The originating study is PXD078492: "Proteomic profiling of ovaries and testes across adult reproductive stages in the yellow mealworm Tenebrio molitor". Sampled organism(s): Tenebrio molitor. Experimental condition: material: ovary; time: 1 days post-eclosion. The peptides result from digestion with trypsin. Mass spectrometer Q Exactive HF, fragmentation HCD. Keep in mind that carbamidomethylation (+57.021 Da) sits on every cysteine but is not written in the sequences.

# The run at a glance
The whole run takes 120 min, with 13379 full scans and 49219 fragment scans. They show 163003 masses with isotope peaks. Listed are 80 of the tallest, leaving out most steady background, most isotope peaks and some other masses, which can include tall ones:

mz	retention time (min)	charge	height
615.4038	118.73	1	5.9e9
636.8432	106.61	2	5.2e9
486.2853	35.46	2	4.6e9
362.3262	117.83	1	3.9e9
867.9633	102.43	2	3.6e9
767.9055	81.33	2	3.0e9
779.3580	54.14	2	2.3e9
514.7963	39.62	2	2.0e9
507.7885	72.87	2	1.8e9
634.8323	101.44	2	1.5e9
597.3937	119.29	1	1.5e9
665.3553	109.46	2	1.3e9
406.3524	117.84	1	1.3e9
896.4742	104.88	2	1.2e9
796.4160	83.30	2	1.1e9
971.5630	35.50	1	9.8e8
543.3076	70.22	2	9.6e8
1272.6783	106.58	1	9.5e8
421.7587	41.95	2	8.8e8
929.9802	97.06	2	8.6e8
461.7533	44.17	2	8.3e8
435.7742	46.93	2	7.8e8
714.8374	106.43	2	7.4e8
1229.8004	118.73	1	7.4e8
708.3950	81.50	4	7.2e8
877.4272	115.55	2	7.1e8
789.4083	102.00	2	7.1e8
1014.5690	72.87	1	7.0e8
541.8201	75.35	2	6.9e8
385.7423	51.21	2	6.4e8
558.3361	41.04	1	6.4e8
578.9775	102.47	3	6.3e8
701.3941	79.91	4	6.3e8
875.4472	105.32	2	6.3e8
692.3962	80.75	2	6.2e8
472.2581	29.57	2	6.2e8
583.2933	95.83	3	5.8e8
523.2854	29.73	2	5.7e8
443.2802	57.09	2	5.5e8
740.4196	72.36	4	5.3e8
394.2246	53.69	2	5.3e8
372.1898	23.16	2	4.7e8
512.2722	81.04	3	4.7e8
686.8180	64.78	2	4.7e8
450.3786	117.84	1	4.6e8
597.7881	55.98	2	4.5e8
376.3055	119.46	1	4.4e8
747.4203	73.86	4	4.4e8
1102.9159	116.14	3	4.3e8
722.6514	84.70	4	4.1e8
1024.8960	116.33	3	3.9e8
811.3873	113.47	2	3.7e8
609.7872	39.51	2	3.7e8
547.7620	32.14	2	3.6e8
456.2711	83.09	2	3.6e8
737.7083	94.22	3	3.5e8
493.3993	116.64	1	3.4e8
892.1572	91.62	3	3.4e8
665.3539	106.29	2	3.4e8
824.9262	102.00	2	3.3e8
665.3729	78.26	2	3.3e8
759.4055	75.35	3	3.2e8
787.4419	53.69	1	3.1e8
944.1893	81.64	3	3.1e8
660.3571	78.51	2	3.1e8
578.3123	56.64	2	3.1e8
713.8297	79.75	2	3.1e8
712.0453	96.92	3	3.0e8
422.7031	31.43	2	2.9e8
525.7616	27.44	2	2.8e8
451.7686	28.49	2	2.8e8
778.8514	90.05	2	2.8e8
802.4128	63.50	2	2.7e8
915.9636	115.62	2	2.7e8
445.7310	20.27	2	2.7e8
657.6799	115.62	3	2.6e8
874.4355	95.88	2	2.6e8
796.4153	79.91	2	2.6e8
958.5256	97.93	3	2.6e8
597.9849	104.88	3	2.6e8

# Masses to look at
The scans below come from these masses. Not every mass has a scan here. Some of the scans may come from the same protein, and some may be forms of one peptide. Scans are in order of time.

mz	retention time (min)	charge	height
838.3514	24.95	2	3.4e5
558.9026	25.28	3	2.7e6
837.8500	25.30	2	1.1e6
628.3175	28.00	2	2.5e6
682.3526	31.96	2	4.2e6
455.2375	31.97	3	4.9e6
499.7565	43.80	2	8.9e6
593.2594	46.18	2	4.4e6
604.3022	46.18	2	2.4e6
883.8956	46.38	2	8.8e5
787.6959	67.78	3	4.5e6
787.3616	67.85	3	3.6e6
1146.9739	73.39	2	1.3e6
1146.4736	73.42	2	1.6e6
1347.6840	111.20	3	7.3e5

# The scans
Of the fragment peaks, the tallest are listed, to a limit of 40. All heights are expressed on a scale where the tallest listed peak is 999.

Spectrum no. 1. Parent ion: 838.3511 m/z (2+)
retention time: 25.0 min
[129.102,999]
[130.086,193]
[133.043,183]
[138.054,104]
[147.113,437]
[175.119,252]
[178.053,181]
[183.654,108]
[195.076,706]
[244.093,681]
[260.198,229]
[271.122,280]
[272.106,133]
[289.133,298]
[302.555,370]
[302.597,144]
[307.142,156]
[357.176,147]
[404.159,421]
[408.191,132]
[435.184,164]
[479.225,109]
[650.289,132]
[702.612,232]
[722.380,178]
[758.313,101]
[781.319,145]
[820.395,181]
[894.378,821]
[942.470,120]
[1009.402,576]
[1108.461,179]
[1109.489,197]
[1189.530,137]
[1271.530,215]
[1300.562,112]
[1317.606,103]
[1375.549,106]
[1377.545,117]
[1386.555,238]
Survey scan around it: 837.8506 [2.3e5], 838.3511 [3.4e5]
Putative IDs:
1. CKDYVDGPTCATCK via the M+1 peak, almost certain
Protein: Basement membrane-specific heparan sulfate proteoglycan core protein (GEV33_012193, A0A8J6HA11)
What each peak is:
129.102 y(1)-H2O
130.086 y(1)-NH3
133.043 a(1)
147.113 y(1)
271.122 b(2)-H2O
272.106 b(2)-NH3
289.133 b(2)
307.142 y(2)
404.159 b(3)
408.191 y(3)
435.184 int YVDG
479.225 y(4)
781.319 b(6)
894.378 y(8)
1009.402 y(9)
1108.461 y(10)
1271.530 y(11)
1386.555 y(12)

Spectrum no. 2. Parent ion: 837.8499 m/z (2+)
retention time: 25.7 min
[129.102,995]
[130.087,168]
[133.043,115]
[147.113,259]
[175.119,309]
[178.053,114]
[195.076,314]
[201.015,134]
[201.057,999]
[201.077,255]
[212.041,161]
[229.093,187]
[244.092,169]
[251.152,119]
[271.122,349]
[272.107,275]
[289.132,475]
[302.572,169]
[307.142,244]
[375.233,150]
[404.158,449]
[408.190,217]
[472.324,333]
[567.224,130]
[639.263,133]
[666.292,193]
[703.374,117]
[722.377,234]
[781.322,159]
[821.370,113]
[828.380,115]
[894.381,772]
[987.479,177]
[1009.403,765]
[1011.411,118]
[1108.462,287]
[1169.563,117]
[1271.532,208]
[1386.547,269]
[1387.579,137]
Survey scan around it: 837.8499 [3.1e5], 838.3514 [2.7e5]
Putative IDs:
1. CKDYVDGPTCATCK, almost certain
Protein: Basement membrane-specific heparan sulfate proteoglycan core protein (GEV33_012193, A0A8J6HA11)
What each peak is:
129.102 y(1)-H2O
130.087 y(1)-NH3
133.043 a(1)
147.113 y(1)
271.122 b(2)-H2O
272.107 b(2)-NH3
289.132 b(2)
307.142 y(2)
404.158 b(3)
408.190 y(3)
567.224 b(4)
639.263 y(5)
666.292 b(5)
781.322 b(6)
894.381 y(8)
1009.403 y(9)
1108.462 y(10)
1271.532 y(11)
1386.547 y(12)

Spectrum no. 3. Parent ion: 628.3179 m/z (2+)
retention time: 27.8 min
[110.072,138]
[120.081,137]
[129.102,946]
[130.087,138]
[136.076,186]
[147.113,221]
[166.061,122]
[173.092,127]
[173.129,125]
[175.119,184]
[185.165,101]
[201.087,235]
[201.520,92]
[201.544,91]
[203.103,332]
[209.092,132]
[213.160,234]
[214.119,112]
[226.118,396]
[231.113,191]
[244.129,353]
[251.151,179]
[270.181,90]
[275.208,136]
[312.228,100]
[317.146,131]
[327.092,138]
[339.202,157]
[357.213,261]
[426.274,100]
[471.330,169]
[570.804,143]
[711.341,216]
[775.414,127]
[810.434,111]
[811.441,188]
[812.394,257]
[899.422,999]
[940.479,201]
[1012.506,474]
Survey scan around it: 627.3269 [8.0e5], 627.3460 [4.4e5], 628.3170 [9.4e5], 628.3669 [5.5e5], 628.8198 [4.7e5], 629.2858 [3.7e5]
Putative IDs:
1. DKISTSFTNSR, almost certain
Protein: Basement membrane-specific heparan sulfate proteoglycan core protein (GEV33_012193, A0A8J6HA11)
What each peak is:
120.081 immonium F
175.119 y(1)
226.118 b(2)-H2O
244.129 b(2)
339.202 b(3)-H2O
357.213 b(3)
570.804 y(10)++
711.341 y(6)
812.394 y(7)
899.422 y(8)
1012.506 y(9)

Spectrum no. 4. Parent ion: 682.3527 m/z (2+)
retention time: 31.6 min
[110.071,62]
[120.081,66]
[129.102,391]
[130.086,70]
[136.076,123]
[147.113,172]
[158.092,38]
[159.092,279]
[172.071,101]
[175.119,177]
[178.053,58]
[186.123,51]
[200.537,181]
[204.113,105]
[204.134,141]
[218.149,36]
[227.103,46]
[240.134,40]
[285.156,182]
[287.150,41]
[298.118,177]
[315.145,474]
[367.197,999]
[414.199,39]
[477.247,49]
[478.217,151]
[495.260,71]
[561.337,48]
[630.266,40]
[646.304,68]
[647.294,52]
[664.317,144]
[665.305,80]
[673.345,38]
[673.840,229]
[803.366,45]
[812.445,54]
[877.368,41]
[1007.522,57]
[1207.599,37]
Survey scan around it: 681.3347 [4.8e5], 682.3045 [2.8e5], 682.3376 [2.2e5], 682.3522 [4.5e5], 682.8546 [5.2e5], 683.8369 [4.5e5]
Putative IDs:
1. RAEGYPETLATR, highly likely
Protein: Basement membrane-specific heparan sulfate proteoglycan core protein (GEV33_012193, A0A8J6HA11)
What each peak is:
136.076 immonium Y
158.092 y(1)-NH3
175.119 y(1)
495.260 y(9)-H2O++
561.337 y(5)
673.345 parent-H2O++
673.840 parent-NH3++
803.366 b(7)
1007.522 y(9)
1207.599 y(11)

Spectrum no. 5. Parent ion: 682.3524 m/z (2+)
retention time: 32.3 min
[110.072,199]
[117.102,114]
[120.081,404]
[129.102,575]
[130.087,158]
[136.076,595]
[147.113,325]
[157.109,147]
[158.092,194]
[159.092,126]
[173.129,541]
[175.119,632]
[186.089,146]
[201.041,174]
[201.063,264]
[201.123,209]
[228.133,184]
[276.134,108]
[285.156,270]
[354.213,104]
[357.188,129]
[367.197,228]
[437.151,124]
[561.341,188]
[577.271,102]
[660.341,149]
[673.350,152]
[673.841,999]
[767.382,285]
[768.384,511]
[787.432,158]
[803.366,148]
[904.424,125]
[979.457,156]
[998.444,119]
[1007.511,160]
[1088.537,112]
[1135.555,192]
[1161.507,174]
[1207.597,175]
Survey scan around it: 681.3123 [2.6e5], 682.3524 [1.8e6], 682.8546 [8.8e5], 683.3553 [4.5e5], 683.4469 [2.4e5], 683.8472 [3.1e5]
Same precursor as scan 4. Shared peaks include that scan's b(7), y(1), y(5), y(9) and y(11).
Putative IDs:
1. RAEGYPETLATR, almost certain
Protein: Basement membrane-specific heparan sulfate proteoglycan core protein (GEV33_012193, A0A8J6HA11)
What each peak is:
136.076 immonium Y
157.109 y(1)-H2O
158.092 y(1)-NH3
175.119 y(1)
357.188 b(3)
561.341 y(5)
577.271 b(5)
673.350 parent-H2O++
673.841 parent-NH3++
787.432 y(7)
803.366 b(7)
904.424 b(8)
1007.511 y(9)
1088.537 b(10)
1207.597 y(11)

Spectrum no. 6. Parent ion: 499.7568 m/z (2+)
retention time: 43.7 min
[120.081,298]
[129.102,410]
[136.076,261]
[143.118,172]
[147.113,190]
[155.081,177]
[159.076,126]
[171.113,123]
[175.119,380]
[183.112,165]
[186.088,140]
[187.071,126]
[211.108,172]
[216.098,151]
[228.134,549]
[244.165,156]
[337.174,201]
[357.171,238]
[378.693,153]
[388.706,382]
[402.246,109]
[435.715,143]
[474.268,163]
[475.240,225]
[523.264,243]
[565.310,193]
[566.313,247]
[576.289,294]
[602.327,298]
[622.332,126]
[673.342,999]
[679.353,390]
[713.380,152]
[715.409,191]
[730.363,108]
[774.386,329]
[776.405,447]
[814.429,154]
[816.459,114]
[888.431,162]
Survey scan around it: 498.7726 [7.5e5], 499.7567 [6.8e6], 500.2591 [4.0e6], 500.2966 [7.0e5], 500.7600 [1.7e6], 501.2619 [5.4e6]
Putative IDs:
1. ANTFYLNR, highly likely
Protein: Basement membrane-specific heparan sulfate proteoglycan core protein (GEV33_012193, A0A8J6HA11)
What each peak is:
120.081 immonium F
136.076 immonium Y
175.119 y(1)
186.088 b(2)
402.246 y(3)
565.310 y(4)

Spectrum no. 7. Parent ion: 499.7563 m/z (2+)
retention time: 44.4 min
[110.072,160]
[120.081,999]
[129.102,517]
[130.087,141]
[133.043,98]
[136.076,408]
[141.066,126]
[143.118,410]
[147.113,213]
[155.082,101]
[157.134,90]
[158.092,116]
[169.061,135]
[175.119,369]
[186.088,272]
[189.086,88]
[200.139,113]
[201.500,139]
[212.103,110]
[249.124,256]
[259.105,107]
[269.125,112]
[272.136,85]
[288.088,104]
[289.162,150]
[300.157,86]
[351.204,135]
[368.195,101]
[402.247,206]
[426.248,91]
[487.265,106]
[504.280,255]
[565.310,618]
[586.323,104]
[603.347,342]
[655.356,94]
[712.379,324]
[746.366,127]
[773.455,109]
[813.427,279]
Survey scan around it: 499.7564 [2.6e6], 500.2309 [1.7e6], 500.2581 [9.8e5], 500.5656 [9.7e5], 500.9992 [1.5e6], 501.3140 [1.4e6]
The same precursor as scan 6. Shared peaks include scan 6's b(2), y(1), y(3) and y(4).
Putative IDs:
1. ANTFYLNR, almost certain
Protein: Basement membrane-specific heparan sulfate proteoglycan core protein (GEV33_012193, A0A8J6HA11)
What each peak is:
120.081 immonium F
136.076 immonium Y
158.092 a(2)
169.061 b(2)-NH3
175.119 y(1)
186.088 b(2)
249.124 int TF
269.125 b(3)-H2O
272.136 y(2)-NH3
289.162 y(2)
402.247 y(3)
565.310 y(4)
712.379 y(5)
813.427 y(6)

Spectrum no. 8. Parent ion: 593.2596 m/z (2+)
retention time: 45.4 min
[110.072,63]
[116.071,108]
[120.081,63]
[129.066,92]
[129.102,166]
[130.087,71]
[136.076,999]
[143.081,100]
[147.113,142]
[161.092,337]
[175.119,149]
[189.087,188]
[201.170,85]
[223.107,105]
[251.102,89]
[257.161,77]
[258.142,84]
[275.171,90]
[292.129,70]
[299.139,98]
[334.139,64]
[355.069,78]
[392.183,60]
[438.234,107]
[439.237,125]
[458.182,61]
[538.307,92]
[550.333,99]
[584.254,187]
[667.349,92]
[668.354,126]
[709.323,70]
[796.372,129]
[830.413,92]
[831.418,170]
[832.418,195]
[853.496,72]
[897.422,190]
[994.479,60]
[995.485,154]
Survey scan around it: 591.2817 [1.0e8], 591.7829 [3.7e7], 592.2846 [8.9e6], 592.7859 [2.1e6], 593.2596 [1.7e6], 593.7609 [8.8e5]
Putative IDs:
1. QCTSSNWFR, highly likely
Protein: Basement membrane-specific heparan sulfate proteoglycan core protein (GEV33_012193, A0A8J6HA11)
What each peak is:
120.081 immonium F
175.119 y(1)
584.254 parent-H2O++
796.372 y(6)
897.422 y(7)

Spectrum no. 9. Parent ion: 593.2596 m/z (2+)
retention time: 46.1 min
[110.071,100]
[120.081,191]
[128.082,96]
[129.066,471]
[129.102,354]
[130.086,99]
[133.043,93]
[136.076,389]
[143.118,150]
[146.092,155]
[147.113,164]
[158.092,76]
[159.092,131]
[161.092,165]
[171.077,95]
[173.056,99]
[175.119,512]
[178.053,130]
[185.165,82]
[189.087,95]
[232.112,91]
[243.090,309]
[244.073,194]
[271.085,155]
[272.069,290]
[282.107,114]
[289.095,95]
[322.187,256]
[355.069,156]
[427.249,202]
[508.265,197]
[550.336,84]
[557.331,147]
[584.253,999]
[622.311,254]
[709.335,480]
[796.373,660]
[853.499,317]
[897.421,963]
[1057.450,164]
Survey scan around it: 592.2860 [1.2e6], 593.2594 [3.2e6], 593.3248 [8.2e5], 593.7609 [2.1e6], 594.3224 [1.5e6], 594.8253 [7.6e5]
Same precursor as scan 8. Shared peaks include that scan's y(1), y(6) and y(7).
Putative IDs:
1. QCTSSNWFR, almost certain
Protein: Basement membrane-specific heparan sulfate proteoglycan core protein (GEV33_012193, A0A8J6HA11)
What each peak is:
120.081 immonium F
133.043 immonium C(cam)
158.092 y(1)-NH3
159.092 immonium W
161.092 int TS-CO
171.077 int TS-H2O
175.119 y(1)
189.087 int TS
271.085 b(2)-H2O
272.069 b(2)-NH3
289.095 b(2)
322.187 y(2)
508.265 y(3)
584.253 parent-H2O++
622.311 y(4)
709.335 y(5)
796.373 y(6)
897.421 y(7)
1057.450 y(8)

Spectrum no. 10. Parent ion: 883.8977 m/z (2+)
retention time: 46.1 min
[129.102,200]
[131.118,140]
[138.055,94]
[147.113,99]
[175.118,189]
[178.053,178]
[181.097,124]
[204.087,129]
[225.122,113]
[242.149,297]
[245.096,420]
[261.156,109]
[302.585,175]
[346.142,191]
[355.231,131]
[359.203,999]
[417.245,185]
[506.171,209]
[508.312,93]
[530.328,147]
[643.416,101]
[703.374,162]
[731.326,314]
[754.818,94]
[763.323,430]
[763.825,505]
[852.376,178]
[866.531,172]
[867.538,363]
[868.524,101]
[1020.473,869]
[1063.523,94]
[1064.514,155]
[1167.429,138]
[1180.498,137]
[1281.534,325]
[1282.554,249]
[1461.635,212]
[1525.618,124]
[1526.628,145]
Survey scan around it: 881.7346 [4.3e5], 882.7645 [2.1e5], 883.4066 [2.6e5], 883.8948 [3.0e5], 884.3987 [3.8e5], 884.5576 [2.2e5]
Putative IDs:
1. IQPM(ox)TCPAGTYGDPSR, highly likely
Protein: Basement membrane-specific heparan sulfate proteoglycan core protein (GEV33_012193, A0A8J6HA11)
What each peak is:
175.118 y(1)
225.122 b(2)-NH3
242.149 b(2)
245.096 int PM(ox)
346.142 int PM(ox)T
359.203 y(3)
506.171 int PM(ox)TC
731.326 y(14)-CH4SO++
754.818 y(14)-NH3++
763.323 y(14)++
763.825 y(14)++ M+1
852.376 y(8)
1020.473 y(10)
1180.498 y(11)
1281.534 y(12)
1461.635 y(14)-CH4SO
1525.618 y(14)
1526.628 y(14) M+1

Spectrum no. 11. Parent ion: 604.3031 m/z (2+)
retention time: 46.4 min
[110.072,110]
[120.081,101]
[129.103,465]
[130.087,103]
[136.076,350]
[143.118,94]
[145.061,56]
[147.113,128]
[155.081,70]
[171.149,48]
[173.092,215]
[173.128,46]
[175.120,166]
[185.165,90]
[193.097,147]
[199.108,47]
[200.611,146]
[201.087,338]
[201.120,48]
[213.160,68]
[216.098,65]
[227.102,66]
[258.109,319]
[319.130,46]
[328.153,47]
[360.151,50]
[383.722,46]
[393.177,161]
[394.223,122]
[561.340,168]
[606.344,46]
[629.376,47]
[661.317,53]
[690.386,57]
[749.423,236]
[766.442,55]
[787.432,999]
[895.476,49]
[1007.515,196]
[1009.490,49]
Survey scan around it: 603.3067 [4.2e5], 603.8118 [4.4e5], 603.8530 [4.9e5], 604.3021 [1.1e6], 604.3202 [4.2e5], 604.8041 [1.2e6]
Relative to scan 5, the neutral mass is about 156.10 Da lighter. Recurring here: that scan's y(1), y(5), y(7) and y(9). Moved by the same mass: that scan's b(3) to 201.087 (b(2) here).
Putative IDs:
1. AEGYPETLATR, almost certain
Protein: Basement membrane-specific heparan sulfate proteoglycan core protein (GEV33_012193, A0A8J6HA11)
What each peak is:
136.076 immonium Y
173.092 a(2)
175.120 y(1)
199.108 int PE-CO
201.087 b(2)
227.102 int PE
258.109 b(3)
328.153 int PET
394.223 y(7)++
561.340 y(5)
690.386 y(6)
787.432 y(7)
1007.515 y(9)

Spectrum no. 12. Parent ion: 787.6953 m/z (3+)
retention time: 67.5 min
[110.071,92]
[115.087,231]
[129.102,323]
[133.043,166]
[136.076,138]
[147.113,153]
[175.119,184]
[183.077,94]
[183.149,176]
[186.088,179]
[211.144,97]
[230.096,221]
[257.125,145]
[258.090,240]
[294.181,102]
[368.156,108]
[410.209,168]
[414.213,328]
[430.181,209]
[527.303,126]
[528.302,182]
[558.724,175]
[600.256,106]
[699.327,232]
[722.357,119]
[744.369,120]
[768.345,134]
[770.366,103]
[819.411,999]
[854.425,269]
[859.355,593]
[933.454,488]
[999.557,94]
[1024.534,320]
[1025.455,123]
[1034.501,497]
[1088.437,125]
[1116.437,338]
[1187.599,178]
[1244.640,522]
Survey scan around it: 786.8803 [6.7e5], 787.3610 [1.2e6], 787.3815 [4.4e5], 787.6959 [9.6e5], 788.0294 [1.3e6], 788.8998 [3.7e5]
Putative IDs:
1. GRPCEVCPCPLTNPSNQFAR via the M+1 peak, almost certain
Protein: Basement membrane-specific heparan sulfate proteoglycan core protein (GEV33_012193, A0A8J6HA11)
What each peak is:
133.043 immonium C(cam)
175.119 y(1)
183.149 int PL-CO
211.144 int PL
230.096 int PC-CO
258.090 int PC
410.209 y(7)++
430.181 b(7)++
558.724 b(9)++
600.256 b(5)
699.327 b(6)
722.357 y(6)
819.411 y(7)
859.355 b(7)
933.454 y(8)
1025.455 y(17)++
1034.501 y(9)
1088.437 a(9)
1116.437 b(9)
1244.640 y(11)

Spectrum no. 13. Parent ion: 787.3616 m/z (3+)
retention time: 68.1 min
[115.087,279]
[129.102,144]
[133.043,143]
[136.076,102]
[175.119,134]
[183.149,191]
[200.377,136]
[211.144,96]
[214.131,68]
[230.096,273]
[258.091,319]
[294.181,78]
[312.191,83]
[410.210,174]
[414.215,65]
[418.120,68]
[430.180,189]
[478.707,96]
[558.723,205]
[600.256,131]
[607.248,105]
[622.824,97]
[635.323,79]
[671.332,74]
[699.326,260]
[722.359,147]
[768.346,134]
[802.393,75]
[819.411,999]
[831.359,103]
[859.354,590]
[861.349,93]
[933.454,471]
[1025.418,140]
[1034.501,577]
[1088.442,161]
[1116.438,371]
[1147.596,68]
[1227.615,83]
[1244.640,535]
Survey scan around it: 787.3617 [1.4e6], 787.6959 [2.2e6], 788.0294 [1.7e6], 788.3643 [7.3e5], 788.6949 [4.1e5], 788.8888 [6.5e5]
Putative IDs:
1. GRPCEVCPCPLTNPSNQFAR, almost certain
Protein: Basement membrane-specific heparan sulfate proteoglycan core protein (GEV33_012193, A0A8J6HA11)
What each peak is:
133.043 immonium C(cam)
175.119 y(1)
183.149 int PL-CO
211.144 int PL
214.131 b(2)
230.096 int PC-CO
258.091 int PC
294.181 int PLT-H2O
312.191 int PLT
410.210 y(7)++
418.120 int CPC
430.180 b(7)++
478.707 b(8)++
558.723 b(9)++
600.256 b(5)
607.248 b(10)++
622.824 y(11)++
635.323 y(5)
671.332 a(6)
699.326 b(6)
722.359 y(6)
802.393 y(7)-NH3
819.411 y(7)
831.359 a(7)
859.354 b(7)
933.454 y(8)
1034.501 y(9)
1088.442 a(9)
1116.438 b(9)
1147.596 y(10)
1227.615 y(11)-NH3
1244.640 y(11)

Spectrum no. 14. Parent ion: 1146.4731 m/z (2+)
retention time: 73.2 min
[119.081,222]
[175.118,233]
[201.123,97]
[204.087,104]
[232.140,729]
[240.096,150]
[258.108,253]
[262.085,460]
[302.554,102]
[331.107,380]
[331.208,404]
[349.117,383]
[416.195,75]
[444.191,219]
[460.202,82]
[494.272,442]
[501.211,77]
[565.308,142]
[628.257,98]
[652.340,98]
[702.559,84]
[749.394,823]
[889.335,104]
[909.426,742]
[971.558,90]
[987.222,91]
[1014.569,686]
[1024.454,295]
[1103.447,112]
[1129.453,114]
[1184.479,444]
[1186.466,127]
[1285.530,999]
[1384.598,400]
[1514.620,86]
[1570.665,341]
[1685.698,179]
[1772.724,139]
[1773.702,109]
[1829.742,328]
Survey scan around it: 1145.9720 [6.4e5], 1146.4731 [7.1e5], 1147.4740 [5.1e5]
Putative IDs:
1. TCSLGSDGEVTCDCPSAYVGR via the M+1 peak, almost certain
Protein: Basement membrane-specific heparan sulfate proteoglycan core protein (GEV33_012193, A0A8J6HA11)
What each peak is:
175.118 y(1)
201.123 int SL
232.140 y(2)
262.085 b(2)
331.107 b(3)-H2O
331.208 y(3)
349.117 b(3)
444.191 b(4)-H2O
494.272 y(4)
501.211 b(5)-H2O
565.308 y(5)
652.340 y(6)
749.394 y(7)
889.335 b(9)-H2O
909.426 y(8)
1024.454 y(9)
1184.479 y(10)
1285.530 y(11)
1384.598 y(12)
1570.665 y(14)
1685.698 y(15)
1772.724 y(16)
1829.742 y(17)

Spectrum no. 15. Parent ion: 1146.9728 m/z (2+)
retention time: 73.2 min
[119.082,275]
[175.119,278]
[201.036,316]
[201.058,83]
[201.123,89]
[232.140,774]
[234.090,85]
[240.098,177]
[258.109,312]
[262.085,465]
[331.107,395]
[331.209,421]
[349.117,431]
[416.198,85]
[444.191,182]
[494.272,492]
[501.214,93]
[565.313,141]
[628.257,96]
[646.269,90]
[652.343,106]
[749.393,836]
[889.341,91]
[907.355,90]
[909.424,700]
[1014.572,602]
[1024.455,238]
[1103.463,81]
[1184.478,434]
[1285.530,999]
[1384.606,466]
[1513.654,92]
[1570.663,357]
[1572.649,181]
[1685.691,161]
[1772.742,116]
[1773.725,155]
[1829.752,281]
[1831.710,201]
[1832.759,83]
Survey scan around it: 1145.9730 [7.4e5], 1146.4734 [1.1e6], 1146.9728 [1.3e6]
Putative IDs:
1. TCSLGSDGEVTCDCPSAYVGR via the M+2 peak, almost certain
Protein: Basement membrane-specific heparan sulfate proteoglycan core protein (GEV33_012193, A0A8J6HA11)
What each peak is:
175.119 y(1)
201.123 int SL
232.140 y(2)
234.090 a(2)
262.085 b(2)
331.107 b(3)-H2O
331.209 y(3)
349.117 b(3)
444.191 b(4)-H2O
494.272 y(4)
501.214 b(5)-H2O
565.313 y(5)
652.343 y(6)
749.393 y(7)
889.341 b(9)-H2O
907.355 b(9)
909.424 y(8)
1024.455 y(9)
1184.478 y(10)
1285.530 y(11)
1384.606 y(12)
1513.654 y(13)
1570.663 y(14)
1685.691 y(15)
1829.752 y(17)

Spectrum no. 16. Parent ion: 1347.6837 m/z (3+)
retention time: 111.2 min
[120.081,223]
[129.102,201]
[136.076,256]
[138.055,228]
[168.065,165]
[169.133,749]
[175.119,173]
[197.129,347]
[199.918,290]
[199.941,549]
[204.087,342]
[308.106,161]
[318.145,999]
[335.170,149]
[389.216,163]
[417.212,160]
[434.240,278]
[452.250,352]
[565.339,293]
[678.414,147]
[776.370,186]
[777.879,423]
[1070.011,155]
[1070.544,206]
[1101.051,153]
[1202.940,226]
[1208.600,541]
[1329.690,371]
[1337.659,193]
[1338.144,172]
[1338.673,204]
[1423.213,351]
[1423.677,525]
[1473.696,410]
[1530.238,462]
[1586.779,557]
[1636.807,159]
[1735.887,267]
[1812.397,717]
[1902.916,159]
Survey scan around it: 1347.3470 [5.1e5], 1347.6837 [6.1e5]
Putative IDs:
1. GYPVPGPTVILTGNGYTLLSQQTQPPQANRDENMQVR via the M+1 peak, highly likely
Protein: Basement membrane-specific heparan sulfate proteoglycan core protein (GEV33_012193, A0A8J6HA11)
What each peak is:
136.076 immonium Y
175.119 y(1)
318.145 b(3)
389.216 a(4)
417.212 b(4)
452.250 int PGPTV
776.370 y(6)
777.879 y(13)++
1337.659 y(23)++
1423.213 y(25)++
1473.696 y(26)++
1530.238 y(27)++
1586.779 y(28)++
1812.397 y(33)++

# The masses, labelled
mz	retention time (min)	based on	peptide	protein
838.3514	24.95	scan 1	CKDYVDGPTCATCK via the M+1 peak	Basement membrane-specific heparan sulfate proteoglycan core protein (A0A8J6HA11)
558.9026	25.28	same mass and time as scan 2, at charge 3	CKDYVDGPTCATCK	Basement membrane-specific heparan sulfate proteoglycan core protein (A0A8J6HA11)
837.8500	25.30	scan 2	CKDYVDGPTCATCK	Basement membrane-specific heparan sulfate proteoglycan core protein (A0A8J6HA11)
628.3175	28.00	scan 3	DKISTSFTNSR	Basement membrane-specific heparan sulfate proteoglycan core protein (A0A8J6HA11)
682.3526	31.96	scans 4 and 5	RAEGYPETLATR	Basement membrane-specific heparan sulfate proteoglycan core protein (A0A8J6HA11)
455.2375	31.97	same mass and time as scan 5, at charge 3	RAEGYPETLATR	Basement membrane-specific heparan sulfate proteoglycan core protein (A0A8J6HA11)
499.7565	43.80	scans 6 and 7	ANTFYLNR	Basement membrane-specific heparan sulfate proteoglycan core protein (A0A8J6HA11)
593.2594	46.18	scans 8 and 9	QCTSSNWFR	Basement membrane-specific heparan sulfate proteoglycan core protein (A0A8J6HA11)
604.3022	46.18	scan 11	AEGYPETLATR	Basement membrane-specific heparan sulfate proteoglycan core protein (A0A8J6HA11)
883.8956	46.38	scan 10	IQPM(ox)TCPAGTYGDPSR	Basement membrane-specific heparan sulfate proteoglycan core protein (A0A8J6HA11)
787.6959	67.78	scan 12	GRPCEVCPCPLTNPSNQFAR via the M+1 peak	Basement membrane-specific heparan sulfate proteoglycan core protein (A0A8J6HA11)
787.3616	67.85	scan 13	GRPCEVCPCPLTNPSNQFAR	Basement membrane-specific heparan sulfate proteoglycan core protein (A0A8J6HA11)
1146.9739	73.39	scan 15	TCSLGSDGEVTCDCPSAYVGR via the M+2 peak	Basement membrane-specific heparan sulfate proteoglycan core protein (A0A8J6HA11)
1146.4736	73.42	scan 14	TCSLGSDGEVTCDCPSAYVGR via the M+1 peak	Basement membrane-specific heparan sulfate proteoglycan core protein (A0A8J6HA11)
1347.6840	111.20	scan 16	GYPVPGPTVILTGNGYTLLSQQTQPPQANRDENMQVR via the M+1 peak	Basement membrane-specific heparan sulfate proteoglycan core protein (A0A8J6HA11)

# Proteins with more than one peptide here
- Scans 1, 2, 3, 4, 5, 6, 7, 8, 9, 10, 11, 12, 13, 14, 15 and 16: 10 peptides of Basement membrane-specific heparan sulfate proteoglycan core protein (GEV33_012193, A0A8J6HA11). These scans cover residues 1054-1090, 1099-1110, 1195-1251, 1293-1314 and 1331-1350 of its 4231 residues.